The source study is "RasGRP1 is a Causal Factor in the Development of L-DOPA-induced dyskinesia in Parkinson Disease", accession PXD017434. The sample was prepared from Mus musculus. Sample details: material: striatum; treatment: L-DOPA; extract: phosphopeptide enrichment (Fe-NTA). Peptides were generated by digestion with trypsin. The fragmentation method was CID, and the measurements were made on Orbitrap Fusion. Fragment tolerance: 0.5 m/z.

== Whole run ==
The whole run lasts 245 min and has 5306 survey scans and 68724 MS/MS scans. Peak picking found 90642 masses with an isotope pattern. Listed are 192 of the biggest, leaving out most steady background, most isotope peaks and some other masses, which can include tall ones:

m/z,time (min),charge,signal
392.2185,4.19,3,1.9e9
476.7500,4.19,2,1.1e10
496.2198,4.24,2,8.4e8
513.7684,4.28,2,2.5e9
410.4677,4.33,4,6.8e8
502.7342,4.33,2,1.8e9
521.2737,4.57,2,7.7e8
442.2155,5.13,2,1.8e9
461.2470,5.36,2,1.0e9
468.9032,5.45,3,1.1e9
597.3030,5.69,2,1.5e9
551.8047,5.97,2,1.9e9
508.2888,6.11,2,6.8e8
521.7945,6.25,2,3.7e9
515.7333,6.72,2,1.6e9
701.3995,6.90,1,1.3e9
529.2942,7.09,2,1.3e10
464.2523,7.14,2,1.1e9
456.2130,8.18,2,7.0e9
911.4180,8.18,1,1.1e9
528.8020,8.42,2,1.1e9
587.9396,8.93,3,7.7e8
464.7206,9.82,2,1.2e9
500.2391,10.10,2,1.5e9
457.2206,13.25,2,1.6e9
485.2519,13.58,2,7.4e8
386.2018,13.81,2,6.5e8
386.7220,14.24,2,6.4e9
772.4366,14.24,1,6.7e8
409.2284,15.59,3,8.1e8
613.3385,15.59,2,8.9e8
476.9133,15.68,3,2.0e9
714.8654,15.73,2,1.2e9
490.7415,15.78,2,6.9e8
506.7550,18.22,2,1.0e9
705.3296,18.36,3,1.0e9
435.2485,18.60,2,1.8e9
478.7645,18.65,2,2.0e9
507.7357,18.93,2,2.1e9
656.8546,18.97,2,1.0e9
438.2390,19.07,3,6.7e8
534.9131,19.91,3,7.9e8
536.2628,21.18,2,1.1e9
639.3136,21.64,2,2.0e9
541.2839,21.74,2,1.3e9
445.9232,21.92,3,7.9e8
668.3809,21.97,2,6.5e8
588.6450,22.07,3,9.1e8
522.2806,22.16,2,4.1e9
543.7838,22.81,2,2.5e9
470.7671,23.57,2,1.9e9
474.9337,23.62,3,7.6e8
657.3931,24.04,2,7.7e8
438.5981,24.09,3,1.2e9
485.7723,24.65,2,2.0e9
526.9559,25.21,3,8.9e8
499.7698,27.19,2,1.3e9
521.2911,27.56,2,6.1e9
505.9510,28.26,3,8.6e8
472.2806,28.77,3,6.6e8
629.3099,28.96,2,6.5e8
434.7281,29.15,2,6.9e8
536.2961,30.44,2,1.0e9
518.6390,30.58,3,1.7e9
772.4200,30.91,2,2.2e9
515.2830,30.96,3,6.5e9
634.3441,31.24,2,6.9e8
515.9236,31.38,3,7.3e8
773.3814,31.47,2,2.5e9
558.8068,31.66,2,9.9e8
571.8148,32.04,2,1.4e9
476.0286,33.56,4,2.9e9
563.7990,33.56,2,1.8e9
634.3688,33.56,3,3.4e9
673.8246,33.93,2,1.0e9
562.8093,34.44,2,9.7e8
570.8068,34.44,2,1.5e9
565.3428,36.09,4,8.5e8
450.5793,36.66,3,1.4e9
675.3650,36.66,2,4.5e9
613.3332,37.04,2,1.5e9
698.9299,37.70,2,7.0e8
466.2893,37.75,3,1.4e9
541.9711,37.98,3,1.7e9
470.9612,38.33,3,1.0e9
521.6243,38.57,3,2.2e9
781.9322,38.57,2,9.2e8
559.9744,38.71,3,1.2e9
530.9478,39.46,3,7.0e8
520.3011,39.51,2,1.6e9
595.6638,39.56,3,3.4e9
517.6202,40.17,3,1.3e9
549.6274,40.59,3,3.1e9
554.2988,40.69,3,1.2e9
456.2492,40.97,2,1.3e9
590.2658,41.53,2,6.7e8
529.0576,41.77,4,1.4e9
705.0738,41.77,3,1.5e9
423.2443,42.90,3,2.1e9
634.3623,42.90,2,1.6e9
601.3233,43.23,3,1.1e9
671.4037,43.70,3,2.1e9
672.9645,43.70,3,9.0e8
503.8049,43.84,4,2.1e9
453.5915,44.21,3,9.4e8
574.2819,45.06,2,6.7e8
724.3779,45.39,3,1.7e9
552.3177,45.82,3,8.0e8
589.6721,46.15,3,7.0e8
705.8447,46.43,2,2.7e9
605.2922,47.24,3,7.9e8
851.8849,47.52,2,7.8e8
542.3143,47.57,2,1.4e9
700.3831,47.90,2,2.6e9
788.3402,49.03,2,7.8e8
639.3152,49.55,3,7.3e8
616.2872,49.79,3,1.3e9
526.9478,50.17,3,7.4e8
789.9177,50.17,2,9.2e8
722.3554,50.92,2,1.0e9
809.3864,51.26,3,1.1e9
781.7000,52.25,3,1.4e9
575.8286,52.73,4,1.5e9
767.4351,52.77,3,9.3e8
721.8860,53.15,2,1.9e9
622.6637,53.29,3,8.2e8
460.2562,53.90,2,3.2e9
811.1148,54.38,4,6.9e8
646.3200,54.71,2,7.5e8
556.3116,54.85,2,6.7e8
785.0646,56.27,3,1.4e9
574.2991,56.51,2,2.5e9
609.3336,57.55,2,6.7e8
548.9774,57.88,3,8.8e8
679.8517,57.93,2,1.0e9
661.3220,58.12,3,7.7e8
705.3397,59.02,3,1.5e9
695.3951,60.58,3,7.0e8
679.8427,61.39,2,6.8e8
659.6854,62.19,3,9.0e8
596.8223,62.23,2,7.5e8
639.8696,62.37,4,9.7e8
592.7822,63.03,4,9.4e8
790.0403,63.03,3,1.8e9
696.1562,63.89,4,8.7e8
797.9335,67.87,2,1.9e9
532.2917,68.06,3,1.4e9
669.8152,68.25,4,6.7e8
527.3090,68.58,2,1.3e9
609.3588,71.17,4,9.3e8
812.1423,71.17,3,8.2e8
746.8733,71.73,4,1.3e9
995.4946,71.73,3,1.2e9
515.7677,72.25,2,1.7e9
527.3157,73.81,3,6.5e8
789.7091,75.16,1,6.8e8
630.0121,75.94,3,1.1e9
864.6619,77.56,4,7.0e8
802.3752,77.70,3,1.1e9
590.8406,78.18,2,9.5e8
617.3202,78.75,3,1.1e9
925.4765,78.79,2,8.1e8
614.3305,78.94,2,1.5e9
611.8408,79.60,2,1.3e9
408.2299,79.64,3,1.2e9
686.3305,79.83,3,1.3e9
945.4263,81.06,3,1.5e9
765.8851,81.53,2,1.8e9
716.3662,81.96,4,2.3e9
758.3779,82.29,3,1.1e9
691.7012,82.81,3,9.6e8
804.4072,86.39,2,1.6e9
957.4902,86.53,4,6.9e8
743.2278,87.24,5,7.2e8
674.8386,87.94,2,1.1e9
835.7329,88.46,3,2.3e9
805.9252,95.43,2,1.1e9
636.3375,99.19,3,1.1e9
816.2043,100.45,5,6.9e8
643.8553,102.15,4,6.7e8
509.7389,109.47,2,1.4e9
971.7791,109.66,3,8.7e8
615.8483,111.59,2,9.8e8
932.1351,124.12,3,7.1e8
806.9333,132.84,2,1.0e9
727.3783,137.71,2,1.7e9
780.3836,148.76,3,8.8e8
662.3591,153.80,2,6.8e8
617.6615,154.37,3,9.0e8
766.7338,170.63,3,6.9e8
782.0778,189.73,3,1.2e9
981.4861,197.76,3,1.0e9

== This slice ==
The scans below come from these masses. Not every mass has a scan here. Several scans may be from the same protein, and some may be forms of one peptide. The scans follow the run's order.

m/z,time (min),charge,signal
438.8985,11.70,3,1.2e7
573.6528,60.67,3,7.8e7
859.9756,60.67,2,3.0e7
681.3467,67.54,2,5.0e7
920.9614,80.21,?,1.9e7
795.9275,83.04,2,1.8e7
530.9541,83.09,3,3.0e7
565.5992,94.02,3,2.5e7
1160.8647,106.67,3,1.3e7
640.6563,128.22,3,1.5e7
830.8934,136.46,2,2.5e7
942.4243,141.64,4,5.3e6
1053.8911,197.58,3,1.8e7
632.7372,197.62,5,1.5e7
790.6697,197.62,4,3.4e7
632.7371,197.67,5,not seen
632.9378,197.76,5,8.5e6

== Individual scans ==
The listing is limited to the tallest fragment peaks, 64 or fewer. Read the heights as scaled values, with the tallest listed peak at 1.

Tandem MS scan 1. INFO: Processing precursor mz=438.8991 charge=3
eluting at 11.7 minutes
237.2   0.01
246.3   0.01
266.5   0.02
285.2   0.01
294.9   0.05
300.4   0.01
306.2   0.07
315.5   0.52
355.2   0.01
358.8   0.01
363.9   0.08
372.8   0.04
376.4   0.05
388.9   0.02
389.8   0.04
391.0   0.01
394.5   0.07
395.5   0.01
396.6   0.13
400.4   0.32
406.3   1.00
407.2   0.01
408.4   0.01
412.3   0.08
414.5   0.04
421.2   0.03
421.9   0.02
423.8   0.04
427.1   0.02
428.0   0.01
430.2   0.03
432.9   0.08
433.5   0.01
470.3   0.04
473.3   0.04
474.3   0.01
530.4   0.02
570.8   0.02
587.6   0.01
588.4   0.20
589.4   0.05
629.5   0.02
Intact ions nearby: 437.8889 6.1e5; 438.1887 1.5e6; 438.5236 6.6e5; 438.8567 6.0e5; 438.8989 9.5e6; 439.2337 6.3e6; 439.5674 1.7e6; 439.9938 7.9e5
Matches: {"[+229.1629]-RSSS[+79.9663]PDK[+229.1629]": 0.75}
From: Coiled-coil domain-containing protein 6 (Ccdc6, D3YZP9), if the peptide is right
Peak identities: y1 +K[+229.1629] = 376.4 | y3 +PD = 588.4 | b6²⁺ = 470.3 | y5-H3PO4²⁺ = 372.8 | b4-H3PO4²⁺ = 315.5 | b5-H3PO4²⁺ = 363.9 | b6-H3PO4²⁺ = 421.2 | parent-H3PO4³⁺ = 406.3 | y3 iso1 = 589.4

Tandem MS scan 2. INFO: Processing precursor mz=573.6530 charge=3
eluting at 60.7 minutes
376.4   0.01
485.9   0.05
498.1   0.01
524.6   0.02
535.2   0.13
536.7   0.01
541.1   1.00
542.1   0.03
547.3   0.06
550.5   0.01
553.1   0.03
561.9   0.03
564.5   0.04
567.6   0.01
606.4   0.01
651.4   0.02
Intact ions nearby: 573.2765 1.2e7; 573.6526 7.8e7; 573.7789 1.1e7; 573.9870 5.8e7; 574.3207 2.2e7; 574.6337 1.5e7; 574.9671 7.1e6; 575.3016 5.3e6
Matches: {"[+229.1629]-K[+229.1629]QWS[+79.9663]TSSK[+229.1629]": 0.90}
From: Membrane-associated phosphatidylinositol transfer protein 2 (Pitpnm2, Q6ZPQ6)
Peak identities: b4²⁺ = 535.2 | b4-H3PO4²⁺ = 485.9 | parent-H3PO4³⁺ = 541.1

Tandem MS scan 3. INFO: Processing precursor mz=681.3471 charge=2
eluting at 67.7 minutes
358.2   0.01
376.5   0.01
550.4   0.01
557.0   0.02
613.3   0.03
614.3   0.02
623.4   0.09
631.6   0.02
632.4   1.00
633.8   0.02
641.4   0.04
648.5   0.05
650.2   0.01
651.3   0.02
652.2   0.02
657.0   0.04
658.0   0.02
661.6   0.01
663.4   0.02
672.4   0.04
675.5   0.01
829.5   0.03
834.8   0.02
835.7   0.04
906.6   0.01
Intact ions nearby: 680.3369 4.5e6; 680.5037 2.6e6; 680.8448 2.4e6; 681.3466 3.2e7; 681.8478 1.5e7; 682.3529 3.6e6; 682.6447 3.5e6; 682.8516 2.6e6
Matches: {"[+229.1629]-QWS[+79.9663]TSSK[+229.1629]": 0.55, "[+229.1629]-QWST[+79.9663]SSK[+229.1629]": 0.35}
From: Membrane-associated phosphatidylinositol transfer protein 2 (Pitpnm2, Q6ZPQ6)
Peak identities (top candidate): y3 +SSK[+229.1629] = 550.4 | y4 +T = 651.3 | y6-H3PO4 = 906.6 | b3-H3PO4 = 613.3 | parent-H3PO4²⁺ = 632.4 | parent-H2O²⁺ = 672.4

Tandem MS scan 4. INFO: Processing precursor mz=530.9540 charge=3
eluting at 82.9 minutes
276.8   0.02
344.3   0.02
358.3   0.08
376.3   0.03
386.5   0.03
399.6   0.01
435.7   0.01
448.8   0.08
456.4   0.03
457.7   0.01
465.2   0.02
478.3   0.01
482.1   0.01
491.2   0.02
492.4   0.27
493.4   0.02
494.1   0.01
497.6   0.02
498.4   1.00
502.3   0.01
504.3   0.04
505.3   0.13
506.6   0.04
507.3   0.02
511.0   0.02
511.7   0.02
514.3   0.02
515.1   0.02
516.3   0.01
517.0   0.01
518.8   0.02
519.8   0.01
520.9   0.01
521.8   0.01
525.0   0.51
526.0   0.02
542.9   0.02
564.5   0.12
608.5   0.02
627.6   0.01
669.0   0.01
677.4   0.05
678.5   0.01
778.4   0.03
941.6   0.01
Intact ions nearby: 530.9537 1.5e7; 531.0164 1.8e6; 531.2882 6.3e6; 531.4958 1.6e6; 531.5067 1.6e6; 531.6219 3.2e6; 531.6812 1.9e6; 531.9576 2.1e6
Matches: {"[+229.1629]-RPS[+79.9663]YTLGMK[+229.1629]": 0.95}
From: Signal-induced proliferation-associated 1-like protein 1 (Sipa1l1, Q8C0T5)
Peak identities: y1 +K[+229.1629] = 376.3 | y2 +M = 507.3 | y3 +G = 564.5 | y4 +L = 677.4 | y5 +T = 778.4 | b6²⁺ = 514.3 | b7²⁺ +G = 542.9 | b3-H3PO4²⁺ = 276.8 | b5-H2O²⁺ = 448.8 | b6-H2O²⁺ = 505.3 | parent-H3PO4³⁺ = 498.4 | parent-H2O³⁺ = 525.0 | y4 iso1 = 678.5

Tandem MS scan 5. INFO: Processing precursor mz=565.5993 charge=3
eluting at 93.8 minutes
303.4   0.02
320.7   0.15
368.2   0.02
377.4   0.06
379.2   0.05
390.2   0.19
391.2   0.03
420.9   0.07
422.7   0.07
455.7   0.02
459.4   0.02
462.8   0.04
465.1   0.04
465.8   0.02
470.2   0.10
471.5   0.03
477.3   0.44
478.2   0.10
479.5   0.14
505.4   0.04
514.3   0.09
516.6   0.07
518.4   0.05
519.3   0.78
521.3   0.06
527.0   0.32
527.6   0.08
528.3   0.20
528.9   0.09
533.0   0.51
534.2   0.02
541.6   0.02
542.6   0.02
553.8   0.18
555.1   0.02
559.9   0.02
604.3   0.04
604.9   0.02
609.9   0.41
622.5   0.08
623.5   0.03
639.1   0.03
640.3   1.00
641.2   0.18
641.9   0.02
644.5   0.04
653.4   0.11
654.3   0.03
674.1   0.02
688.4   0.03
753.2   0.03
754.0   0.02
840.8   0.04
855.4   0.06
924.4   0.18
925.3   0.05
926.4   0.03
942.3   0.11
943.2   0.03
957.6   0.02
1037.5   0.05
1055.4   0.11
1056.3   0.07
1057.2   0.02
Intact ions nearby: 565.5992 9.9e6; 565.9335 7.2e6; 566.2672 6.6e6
Matches: {"[+229.1629]-TLS[+79.9663]DESIYSSQR": 0.70, "[+229.1629]-T[+79.9663]LSDESIYSSQR": 0.30}
From: Signal-induced proliferation-associated 1-like protein 1 (Sipa1l1, Q8C0T5)
Peak identities (top candidate): y3 +SQR = 390.2 | y4 +S = 477.3 | y5 +Y = 640.3 | y5²⁺ = 320.7 | y7²⁺ +SI = 420.9 | b5 = 855.4 | b6 +S = 942.3 | b7 +I = 1055.4 | b7²⁺ = 528.3 | b8²⁺ +Y = 609.9 | b9²⁺ +S = 653.4 | b6-H2O = 924.4 | b6-H3PO4²⁺ = 422.7 | b7-H3PO4 = 957.6 | b7-H3PO4²⁺ = 479.5 | b7-H2O²⁺ = 519.3 | b9-H3PO4²⁺ = 604.3 | parent-H3PO4³⁺ = 533.0 | y3 iso1 = 391.2 | y4 iso1 = 478.2 | y5 iso1 = 641.2 | b6-H2O iso1 = 925.3 | b6 iso1 = 943.2 | b7 iso1 = 1056.3

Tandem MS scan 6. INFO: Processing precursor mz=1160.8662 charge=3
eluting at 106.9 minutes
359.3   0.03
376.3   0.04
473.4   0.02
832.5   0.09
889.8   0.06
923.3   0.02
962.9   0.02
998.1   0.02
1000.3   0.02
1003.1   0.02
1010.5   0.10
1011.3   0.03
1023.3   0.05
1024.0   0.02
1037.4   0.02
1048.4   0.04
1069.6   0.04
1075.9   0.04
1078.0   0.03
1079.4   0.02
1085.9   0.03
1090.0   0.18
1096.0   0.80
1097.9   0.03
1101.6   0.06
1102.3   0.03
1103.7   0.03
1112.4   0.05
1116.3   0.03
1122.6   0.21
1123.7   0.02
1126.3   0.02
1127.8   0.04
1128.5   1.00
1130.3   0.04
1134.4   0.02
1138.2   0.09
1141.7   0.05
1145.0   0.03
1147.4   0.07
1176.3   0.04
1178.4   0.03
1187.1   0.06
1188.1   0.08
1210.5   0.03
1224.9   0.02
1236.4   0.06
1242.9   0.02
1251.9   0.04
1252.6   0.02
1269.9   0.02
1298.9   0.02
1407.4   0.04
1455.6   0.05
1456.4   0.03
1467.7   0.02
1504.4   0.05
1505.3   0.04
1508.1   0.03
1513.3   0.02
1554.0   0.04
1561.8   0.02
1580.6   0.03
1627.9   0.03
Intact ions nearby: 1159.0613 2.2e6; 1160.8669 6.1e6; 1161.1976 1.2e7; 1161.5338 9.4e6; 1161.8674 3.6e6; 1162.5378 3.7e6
Matches: {"[+229.1629]-ENPPVEDS[+79.9663]S[+79.9663]DEDDK[+229.1629]RNPGNLYDK[+229.1629]": 0.70, "[+229.1629]-ENPPVEDSS[+79.9663]DEDDK[+229.1629]RNPGNLY[+79.9663]DK[+229.1629]": 0.15, "[+229.1629]-ENPPVEDS[+79.9663]SDEDDK[+229.1629]RNPGNLY[+79.9663]DK[+229.1629]": 0.05}
From: Dolichyl-diphosphooligosaccharide--protein glycosyltransferase subunit STT3B (Stt3b, Q3TDQ1)
Peak identities (top candidate): y1 +K[+229.1629] = 376.3 | y11²⁺ = 889.8 | y22²⁺ = 1561.8 | b7 = 1010.5 | y15-H3PO4²⁺ = 1103.7 | y16-H3PO4²⁺ = 1187.1 | y21-H3PO4²⁺ = 1455.6 | b18-H3PO4²⁺ = 1251.9 | parent-H3PO4³⁺ = 1128.5 | b7 iso1 = 1011.3

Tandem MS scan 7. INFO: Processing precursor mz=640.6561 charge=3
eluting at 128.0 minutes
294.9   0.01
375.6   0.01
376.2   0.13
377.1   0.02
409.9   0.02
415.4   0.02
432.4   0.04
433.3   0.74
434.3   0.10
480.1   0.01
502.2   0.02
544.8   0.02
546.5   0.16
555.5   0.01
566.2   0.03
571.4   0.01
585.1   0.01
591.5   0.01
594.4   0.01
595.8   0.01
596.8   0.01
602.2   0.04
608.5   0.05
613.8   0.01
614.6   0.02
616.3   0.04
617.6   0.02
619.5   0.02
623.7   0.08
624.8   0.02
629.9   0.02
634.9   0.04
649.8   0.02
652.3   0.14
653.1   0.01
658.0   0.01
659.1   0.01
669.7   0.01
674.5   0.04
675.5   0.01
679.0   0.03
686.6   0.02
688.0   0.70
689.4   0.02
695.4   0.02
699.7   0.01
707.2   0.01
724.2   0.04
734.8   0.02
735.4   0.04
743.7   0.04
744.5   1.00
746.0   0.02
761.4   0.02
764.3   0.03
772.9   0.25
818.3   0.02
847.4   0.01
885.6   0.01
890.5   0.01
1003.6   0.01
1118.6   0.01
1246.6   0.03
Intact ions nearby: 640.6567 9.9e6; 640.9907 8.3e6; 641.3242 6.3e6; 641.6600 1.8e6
Matches: {"[+229.1629]-SS[+79.9663]SSTMLDGAGALGK[+229.1629]": 0.35, "[+229.1629]-SSS[+79.9663]STMLDGAGALGK[+229.1629]": 0.25, "[+229.1629]-S[+79.9663]SSSTMLDGAGALGK[+229.1629]": 0.15, "[+229.1629]-SSSS[+79.9663]TMLDGAGALGK[+229.1629]": 0.15}
From: Membrane-associated phosphatidylinositol transfer protein 2 (Pitpnm2, Q6ZPQ6)
Peak identities (top candidate): y1 +K[+229.1629] = 376.2 | y2 +G = 433.3 | y3 +L = 546.5 | y4 +A = 617.6 | y5 +G = 674.5 | b10 = 1246.6 | b11²⁺ +G = 652.3 | b12²⁺ +A = 688.0 | b13²⁺ +L = 744.5 | b14²⁺ +G = 772.9 | b12-H2O²⁺ = 679.0 | b13-H2O²⁺ = 735.4 | b14-H3PO4²⁺ = 724.2 | parent-H2O³⁺ = 634.9 | y1 iso1 = 377.1 | y2 iso1 = 434.3 | y5 iso1 = 675.5

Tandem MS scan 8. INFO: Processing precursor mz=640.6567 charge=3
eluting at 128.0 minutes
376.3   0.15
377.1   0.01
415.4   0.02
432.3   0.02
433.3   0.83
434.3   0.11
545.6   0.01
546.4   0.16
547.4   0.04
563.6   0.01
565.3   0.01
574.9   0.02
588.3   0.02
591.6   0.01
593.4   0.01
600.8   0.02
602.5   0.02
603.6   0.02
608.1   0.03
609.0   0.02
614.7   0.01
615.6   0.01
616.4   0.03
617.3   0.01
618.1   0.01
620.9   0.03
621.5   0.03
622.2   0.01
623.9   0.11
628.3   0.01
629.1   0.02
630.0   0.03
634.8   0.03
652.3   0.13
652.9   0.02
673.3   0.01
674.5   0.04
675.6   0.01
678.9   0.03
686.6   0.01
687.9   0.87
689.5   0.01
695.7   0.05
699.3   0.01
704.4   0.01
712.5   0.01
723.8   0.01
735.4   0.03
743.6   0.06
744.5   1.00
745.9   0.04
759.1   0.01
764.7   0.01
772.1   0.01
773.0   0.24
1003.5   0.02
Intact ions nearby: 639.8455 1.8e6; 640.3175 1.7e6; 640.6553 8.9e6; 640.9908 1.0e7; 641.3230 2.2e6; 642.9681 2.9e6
Matches: {"[+229.1629]-SSS[+79.9663]STMLDGAGALGK[+229.1629]": 0.25, "[+229.1629]-SS[+79.9663]SSTMLDGAGALGK[+229.1629]": 0.25, "[+229.1629]-SSSS[+79.9663]TMLDGAGALGK[+229.1629]": 0.20, "[+229.1629]-SSSST[+79.9663]MLDGAGALGK[+229.1629]": 0.20}
From: Membrane-associated phosphatidylinositol transfer protein 2 (Pitpnm2, Q6ZPQ6)
Peak identities (top candidate): y1 +K[+229.1629] = 376.3 | y2 +G = 433.3 | y3 +L = 546.4 | y5 +GA = 674.5 | b10²⁺ = 623.9 | b11²⁺ +G = 652.3 | b12²⁺ +A = 687.9 | b13²⁺ +L = 744.5 | b14²⁺ +G = 773.0 | y2-H2O = 415.4 | b12-H2O²⁺ = 678.9 | b13-H3PO4²⁺ = 695.7 | b13-H2O²⁺ = 735.4 | parent-H2O³⁺ = 634.8 | y1 iso1 = 377.1 | y2 iso1 = 434.3 | y3 iso1 = 547.4 | y5 iso1 = 675.6

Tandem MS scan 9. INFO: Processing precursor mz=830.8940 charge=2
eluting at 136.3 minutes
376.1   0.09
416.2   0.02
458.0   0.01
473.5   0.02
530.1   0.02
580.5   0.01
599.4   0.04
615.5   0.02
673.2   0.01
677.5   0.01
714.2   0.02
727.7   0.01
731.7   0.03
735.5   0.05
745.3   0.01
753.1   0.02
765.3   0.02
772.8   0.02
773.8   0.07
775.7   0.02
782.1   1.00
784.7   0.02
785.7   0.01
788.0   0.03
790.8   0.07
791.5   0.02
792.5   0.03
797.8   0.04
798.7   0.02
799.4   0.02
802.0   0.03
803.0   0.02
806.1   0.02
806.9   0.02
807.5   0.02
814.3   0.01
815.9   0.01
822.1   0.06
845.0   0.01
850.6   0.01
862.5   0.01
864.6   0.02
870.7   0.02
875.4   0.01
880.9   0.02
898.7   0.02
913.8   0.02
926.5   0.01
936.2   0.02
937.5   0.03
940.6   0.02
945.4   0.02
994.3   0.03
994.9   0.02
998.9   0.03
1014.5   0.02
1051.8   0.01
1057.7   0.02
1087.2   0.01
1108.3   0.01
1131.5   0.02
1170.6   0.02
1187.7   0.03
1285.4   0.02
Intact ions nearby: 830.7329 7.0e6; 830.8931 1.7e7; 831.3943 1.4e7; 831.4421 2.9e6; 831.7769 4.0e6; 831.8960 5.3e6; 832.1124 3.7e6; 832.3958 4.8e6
Matches: {"[+229.1629]-WNS[+79.9663]NDLMDK[+229.1629]": 0.99}
From: Membrane-associated phosphatidylinositol transfer protein 2 (Pitpnm2, Q6ZPQ6)
Peak identities: y1 +K[+229.1629] = 376.1 | y4 +LMD = 735.5 | b2 +[+229.1629]-WN = 530.1 | b8 = 1285.4 | b3-H3PO4 = 599.4 | b8-H3PO4 = 1187.7 | parent-H3PO4²⁺ = 782.1

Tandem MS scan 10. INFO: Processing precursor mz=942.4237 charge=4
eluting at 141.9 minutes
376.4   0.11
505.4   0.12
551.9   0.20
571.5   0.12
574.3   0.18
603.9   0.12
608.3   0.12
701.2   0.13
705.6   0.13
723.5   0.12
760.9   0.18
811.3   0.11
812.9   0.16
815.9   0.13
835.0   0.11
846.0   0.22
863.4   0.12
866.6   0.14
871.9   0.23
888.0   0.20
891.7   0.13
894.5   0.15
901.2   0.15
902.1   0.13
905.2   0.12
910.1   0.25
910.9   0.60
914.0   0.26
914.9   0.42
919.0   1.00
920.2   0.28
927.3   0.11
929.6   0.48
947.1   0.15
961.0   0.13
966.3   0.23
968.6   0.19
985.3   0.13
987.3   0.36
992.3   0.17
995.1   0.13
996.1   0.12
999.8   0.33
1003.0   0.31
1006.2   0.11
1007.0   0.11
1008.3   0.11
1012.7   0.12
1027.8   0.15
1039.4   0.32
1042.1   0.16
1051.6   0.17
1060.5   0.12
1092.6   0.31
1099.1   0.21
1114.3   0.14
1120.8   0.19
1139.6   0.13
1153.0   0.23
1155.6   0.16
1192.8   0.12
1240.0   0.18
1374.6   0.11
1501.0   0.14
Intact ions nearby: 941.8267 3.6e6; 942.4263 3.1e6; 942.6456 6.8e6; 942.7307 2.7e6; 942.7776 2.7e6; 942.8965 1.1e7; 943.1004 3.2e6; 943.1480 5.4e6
Matches: unknown

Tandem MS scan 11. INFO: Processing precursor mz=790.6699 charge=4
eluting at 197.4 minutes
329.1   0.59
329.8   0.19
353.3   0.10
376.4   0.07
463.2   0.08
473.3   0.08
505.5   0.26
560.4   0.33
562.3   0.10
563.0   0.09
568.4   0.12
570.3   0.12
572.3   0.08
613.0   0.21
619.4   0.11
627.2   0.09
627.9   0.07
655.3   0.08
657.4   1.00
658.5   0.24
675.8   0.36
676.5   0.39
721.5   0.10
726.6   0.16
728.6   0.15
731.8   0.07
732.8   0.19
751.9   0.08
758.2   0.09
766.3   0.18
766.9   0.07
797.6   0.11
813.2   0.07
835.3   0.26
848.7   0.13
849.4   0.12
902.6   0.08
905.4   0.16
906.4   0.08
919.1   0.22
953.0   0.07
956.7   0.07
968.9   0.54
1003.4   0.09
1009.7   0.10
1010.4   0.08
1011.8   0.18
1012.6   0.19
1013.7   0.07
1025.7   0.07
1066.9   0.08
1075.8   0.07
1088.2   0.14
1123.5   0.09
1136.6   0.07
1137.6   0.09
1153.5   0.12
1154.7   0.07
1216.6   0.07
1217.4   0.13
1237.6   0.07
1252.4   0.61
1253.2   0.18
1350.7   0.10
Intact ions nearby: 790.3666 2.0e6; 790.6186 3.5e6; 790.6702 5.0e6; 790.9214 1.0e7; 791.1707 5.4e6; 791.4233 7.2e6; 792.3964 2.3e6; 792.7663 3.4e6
Matches: {"[+229.1629]-VASS[+79.9663]VEQLNIIEDEVSQPLAAPPSK[+229.1629]": 0.50, "[+229.1629]-VAS[+79.9663]SVEQLNIIEDEVSQPLAAPPSK[+229.1629]": 0.45}
From: Membrane-associated phosphatidylinositol transfer protein 2 (Pitpnm2, Q6ZPQ6)
Peak identities (top candidate): y1 +K[+229.1629] = 376.4 | y2 +S = 463.2 | y3 +P = 560.4 | y4 +P = 657.4 | y5 +A = 728.6 | y8 +PLA = 1009.7 | y8²⁺ = 505.5 | y9 +Q = 1137.6 | y10²⁺ +S = 613.0 | y15²⁺ = 905.4 | b1 +[+229.1629]-V = 329.1 | b7 = 1010.4 | b8 +L = 1123.5 | b9 +N = 1237.6 | b10 +I = 1350.7 | b10²⁺ = 675.8 | b14²⁺ = 919.1 | b15²⁺ +V = 968.9 | b20²⁺ = 1216.6 | b21²⁺ +A = 1252.4 | y16-H2O²⁺ = 953.0 | b5-H3PO4 = 655.3 | b8-H3PO4 = 1025.7 | parent-H3PO4⁴⁺ = 766.3 | y4 iso1 = 658.5

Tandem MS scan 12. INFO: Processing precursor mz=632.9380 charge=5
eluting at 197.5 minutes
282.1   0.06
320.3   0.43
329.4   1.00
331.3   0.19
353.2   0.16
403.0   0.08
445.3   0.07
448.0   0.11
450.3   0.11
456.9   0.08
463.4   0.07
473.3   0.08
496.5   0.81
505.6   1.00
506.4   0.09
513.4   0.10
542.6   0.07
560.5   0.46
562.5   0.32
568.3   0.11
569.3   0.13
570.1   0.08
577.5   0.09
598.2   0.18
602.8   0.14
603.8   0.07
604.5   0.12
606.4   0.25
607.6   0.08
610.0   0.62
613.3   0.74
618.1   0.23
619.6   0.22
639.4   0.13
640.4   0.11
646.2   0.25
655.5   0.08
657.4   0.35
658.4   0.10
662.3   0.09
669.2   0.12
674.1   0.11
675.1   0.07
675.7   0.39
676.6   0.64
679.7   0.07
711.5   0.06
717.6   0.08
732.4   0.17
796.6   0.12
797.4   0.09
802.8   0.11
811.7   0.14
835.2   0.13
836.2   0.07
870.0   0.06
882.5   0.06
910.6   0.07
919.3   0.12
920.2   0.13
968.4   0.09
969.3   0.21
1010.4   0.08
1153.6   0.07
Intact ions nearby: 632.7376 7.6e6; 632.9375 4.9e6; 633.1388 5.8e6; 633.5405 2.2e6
Matches: {"[+229.1629]-VASS[+79.9663]VEQLNIIEDEVSQPLAAPPSK[+229.1629] as its M+1 isotope": 0.50, "[+229.1629]-VAS[+79.9663]SVEQLNIIEDEVSQPLAAPPSK[+229.1629] as its M+1 isotope": 0.50}
From: Membrane-associated phosphatidylinositol transfer protein 2 (Pitpnm2, Q6ZPQ6)
Peak identities (top candidate): y2 +SK[+229.1629] = 463.4 | y3 +P = 560.5 | y4 +P = 657.4 | y8²⁺ = 505.6 | b1 +[+229.1629]-V = 329.4 | b6 = 882.5 | b8²⁺ +QL = 562.5 | b14²⁺ = 919.3 | y2-H2O = 445.3 | y3-H2O = 542.6 | y5-NH3 = 711.5 | b5-H3PO4 = 655.5 | b14-H3PO4²⁺ = 870.0 | y7²⁺ or b7-H3PO4²⁺ = 456.9 | parent-H3PO4⁵⁺ = 613.3 | y4 iso1 = 658.4

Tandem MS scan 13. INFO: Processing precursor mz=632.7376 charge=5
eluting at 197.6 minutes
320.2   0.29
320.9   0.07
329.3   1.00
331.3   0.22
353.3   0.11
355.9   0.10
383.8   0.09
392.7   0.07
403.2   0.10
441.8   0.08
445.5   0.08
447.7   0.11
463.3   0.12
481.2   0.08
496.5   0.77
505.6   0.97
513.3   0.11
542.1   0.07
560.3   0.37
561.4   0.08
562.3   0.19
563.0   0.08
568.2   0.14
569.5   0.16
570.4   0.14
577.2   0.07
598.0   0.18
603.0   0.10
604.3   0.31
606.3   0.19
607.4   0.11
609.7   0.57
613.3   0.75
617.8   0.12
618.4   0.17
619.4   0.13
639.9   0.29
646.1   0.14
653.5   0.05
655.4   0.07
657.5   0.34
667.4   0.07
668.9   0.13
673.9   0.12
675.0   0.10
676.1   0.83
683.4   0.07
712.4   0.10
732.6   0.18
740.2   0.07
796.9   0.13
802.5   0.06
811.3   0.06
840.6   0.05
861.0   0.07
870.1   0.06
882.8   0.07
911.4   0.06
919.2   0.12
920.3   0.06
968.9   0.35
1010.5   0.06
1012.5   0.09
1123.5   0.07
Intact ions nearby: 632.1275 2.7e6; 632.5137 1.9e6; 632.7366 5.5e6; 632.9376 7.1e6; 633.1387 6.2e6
Matches: {"[+229.1629]-VASS[+79.9663]VEQLNIIEDEVSQPLAAPPSK[+229.1629]": 0.45, "[+229.1629]-VAS[+79.9663]SVEQLNIIEDEVSQPLAAPPSK[+229.1629]": 0.45}
From: Membrane-associated phosphatidylinositol transfer protein 2 (Pitpnm2, Q6ZPQ6)
Peak identities (top candidate): y2 +SK[+229.1629] = 463.3 | y3 +P = 560.3 | y4 +P = 657.5 | y9²⁺ = 569.5 | b1 +[+229.1629]-V = 329.3 | b7 = 1010.5 | b8 +L = 1123.5 | b10²⁺ +NI = 676.1 | b12²⁺ +IE = 796.9 | b14²⁺ +DE = 919.2 | b15²⁺ +V = 968.9 | b16²⁺ +S = 1012.5 | b5-H3PO4 = 655.4 | b14-H3PO4²⁺ = 870.1 | parent-H3PO4⁵⁺ = 613.3 | y3 iso1 = 561.4

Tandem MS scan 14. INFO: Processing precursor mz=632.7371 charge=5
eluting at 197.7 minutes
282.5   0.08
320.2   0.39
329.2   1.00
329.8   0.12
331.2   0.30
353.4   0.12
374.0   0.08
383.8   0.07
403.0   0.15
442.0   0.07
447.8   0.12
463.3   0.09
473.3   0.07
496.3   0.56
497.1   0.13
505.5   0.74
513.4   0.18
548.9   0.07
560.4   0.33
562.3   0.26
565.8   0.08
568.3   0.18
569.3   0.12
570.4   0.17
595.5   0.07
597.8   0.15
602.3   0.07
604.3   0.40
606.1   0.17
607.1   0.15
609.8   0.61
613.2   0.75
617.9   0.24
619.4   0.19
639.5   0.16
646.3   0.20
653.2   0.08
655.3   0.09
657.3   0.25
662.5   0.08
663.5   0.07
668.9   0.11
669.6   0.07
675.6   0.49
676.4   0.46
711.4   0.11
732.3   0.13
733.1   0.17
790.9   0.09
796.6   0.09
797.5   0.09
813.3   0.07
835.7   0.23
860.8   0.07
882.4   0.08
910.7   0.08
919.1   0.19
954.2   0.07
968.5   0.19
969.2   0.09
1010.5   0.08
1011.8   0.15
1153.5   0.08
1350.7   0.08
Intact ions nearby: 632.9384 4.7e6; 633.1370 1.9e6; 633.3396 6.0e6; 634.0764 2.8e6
Matches: {"[+229.1629]-VASS[+79.9663]VEQLNIIEDEVSQPLAAPPSK[+229.1629]": 0.50, "[+229.1629]-VAS[+79.9663]SVEQLNIIEDEVSQPLAAPPSK[+229.1629]": 0.50}
From: Membrane-associated phosphatidylinositol transfer protein 2 (Pitpnm2, Q6ZPQ6)
Peak identities (top candidate): y2 +SK[+229.1629] = 463.3 | y3 +P = 560.4 | y4 +P = 657.3 | y8²⁺ = 505.5 | y11²⁺ +VSQ = 662.5 | b1 +[+229.1629]-V = 329.2 | b6 = 882.4 | b9²⁺ +QLN = 619.4 | b10 +I = 1350.7 | b14²⁺ = 919.1 | b15²⁺ +V = 968.5 | y5-NH3 = 711.4 | b5-H3PO4 = 655.3 | parent-H3PO4⁵⁺ = 613.2

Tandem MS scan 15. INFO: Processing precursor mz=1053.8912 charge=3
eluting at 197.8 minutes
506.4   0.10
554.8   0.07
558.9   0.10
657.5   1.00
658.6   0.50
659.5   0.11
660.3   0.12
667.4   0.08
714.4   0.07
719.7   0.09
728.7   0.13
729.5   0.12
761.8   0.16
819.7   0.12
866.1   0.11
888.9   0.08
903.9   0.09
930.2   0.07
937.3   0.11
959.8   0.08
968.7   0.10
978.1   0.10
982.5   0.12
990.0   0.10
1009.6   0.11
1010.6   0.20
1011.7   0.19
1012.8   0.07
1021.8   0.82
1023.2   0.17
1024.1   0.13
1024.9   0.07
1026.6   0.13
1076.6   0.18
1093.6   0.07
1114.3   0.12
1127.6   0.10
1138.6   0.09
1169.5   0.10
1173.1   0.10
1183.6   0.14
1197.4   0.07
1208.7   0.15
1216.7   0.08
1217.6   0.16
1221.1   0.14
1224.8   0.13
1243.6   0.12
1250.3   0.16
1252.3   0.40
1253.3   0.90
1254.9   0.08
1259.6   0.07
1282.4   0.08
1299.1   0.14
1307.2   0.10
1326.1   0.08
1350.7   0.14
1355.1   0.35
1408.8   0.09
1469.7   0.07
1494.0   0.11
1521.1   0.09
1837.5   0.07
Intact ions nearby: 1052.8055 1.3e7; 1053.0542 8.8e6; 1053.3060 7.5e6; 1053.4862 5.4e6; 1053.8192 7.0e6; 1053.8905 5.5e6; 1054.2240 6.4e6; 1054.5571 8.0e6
Matches: {"[+229.1629]-VASS[+79.9663]VEQLNIIEDEVSQPLAAPPSK[+229.1629]": 0.45, "[+229.1629]-VAS[+79.9663]SVEQLNIIEDEVSQPLAAPPSK[+229.1629]": 0.45}
From: Membrane-associated phosphatidylinositol transfer protein 2 (Pitpnm2, Q6ZPQ6)
Peak identities (top candidate): y4 = 657.5 | y8 = 1009.6 | y10 +SQ = 1224.8 | y21²⁺ = 1253.3 | b10 = 1350.7 | b15²⁺ = 968.7 | b20²⁺ = 1216.7 | b21²⁺ +A = 1252.3 | b15-H2O²⁺ = 959.8 | a7 = 982.5 | y4 iso1 = 658.6

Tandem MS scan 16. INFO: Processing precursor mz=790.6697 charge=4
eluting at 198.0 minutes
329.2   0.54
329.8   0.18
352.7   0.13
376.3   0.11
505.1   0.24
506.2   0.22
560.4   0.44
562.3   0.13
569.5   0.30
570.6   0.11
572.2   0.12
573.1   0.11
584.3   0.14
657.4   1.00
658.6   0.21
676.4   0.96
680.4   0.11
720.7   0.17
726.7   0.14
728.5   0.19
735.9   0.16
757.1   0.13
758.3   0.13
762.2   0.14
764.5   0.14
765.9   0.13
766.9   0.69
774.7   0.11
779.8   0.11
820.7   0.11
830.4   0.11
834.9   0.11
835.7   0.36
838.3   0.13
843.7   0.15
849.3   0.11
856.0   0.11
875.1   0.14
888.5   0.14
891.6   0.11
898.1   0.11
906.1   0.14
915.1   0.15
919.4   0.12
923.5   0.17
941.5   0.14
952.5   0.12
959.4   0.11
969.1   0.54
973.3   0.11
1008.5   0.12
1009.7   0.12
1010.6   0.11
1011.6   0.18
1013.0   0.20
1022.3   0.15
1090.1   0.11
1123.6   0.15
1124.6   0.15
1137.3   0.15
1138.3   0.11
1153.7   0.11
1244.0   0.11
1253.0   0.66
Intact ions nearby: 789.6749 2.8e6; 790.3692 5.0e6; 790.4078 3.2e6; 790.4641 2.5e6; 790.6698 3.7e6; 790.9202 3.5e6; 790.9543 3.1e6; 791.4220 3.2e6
Matches: {"[+229.1629]-VASS[+79.9663]VEQLNIIEDEVSQPLAAPPSK[+229.1629]": 0.50, "[+229.1629]-VAS[+79.9663]SVEQLNIIEDEVSQPLAAPPSK[+229.1629]": 0.50}
From: Membrane-associated phosphatidylinositol transfer protein 2 (Pitpnm2, Q6ZPQ6)
Peak identities (top candidate): y1 +K[+229.1629] = 376.3 | y3 +PS = 560.4 | y4 +P = 657.4 | y5 +A = 728.5 | y8 +PLA = 1009.7 | y9²⁺ +Q = 569.5 | y14²⁺ = 849.3 | b8 = 1123.6 | b18²⁺ = 1124.6 | b1 or y4²⁺ = 329.2 | y4 iso1 = 658.6

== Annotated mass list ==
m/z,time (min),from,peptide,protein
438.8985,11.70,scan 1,[+229.1629]-RSSS[+79.9663]PDK[+229.1629] (uncertain),"Ccdc6, if the peptide is right"
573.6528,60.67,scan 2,[+229.1629]-K[+229.1629]QWS[+79.9663]TSSK[+229.1629],Pitpnm2
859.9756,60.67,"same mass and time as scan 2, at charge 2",[+229.1629]-K[+229.1629]QWS[+79.9663]TSSK[+229.1629],Pitpnm2
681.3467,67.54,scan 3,[+229.1629]-QWS[+79.9663]TSSK[+229.1629] (site uncertain),Pitpnm2
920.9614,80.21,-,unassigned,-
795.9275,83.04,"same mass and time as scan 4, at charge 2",[+229.1629]-RPS[+79.9663]YTLGMK[+229.1629],Sipa1l1
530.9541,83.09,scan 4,[+229.1629]-RPS[+79.9663]YTLGMK[+229.1629],Sipa1l1
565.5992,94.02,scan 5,[+229.1629]-TLS[+79.9663]DESIYSSQR (site uncertain),Sipa1l1
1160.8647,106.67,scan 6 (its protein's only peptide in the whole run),[+229.1629]-ENPPVEDS[+79.9663]S[+79.9663]DEDDK[+229.1629]RNPGNLYDK[+229.1629] (site uncertain),Stt3b (rests on one peptide)
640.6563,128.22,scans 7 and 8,[+229.1629]-SS[+79.9663]SSTMLDGAGALGK[+229.1629] (site uncertain),Pitpnm2
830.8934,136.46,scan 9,[+229.1629]-WNS[+79.9663]NDLMDK[+229.1629],Pitpnm2
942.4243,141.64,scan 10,unassigned,-
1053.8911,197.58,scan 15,[+229.1629]-VASS[+79.9663]VEQLNIIEDEVSQPLAAPPSK[+229.1629] (site uncertain),Pitpnm2
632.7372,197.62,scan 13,[+229.1629]-VASS[+79.9663]VEQLNIIEDEVSQPLAAPPSK[+229.1629] (site uncertain),Pitpnm2
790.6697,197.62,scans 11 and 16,[+229.1629]-VASS[+79.9663]VEQLNIIEDEVSQPLAAPPSK[+229.1629] (site uncertain),Pitpnm2
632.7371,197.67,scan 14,[+229.1629]-VASS[+79.9663]VEQLNIIEDEVSQPLAAPPSK[+229.1629] (site uncertain),Pitpnm2
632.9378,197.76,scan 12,[+229.1629]-VASS[+79.9663]VEQLNIIEDEVSQPLAAPPSK[+229.1629] as its M+1 isotope (site uncertain),Pitpnm2

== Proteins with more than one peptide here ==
- Scans 2, 3, 7, 8, 9, 11, 12, 13, 14, 15 and 16: 5 peptides of Membrane-associated phosphatidylinositol transfer protein 2 (Pitpnm2, Q6ZPQ6). These scans cover residues 299-306, 363-371, 394-418 and 686-700 of its 1335 residues.
- Scans 4 and 5: 2 peptides of Signal-induced proliferation-associated 1-like protein 1 (Sipa1l1, Q8C0T5). These scans cover residues 1562-1573 and 1609-1617 of its 1782 residues.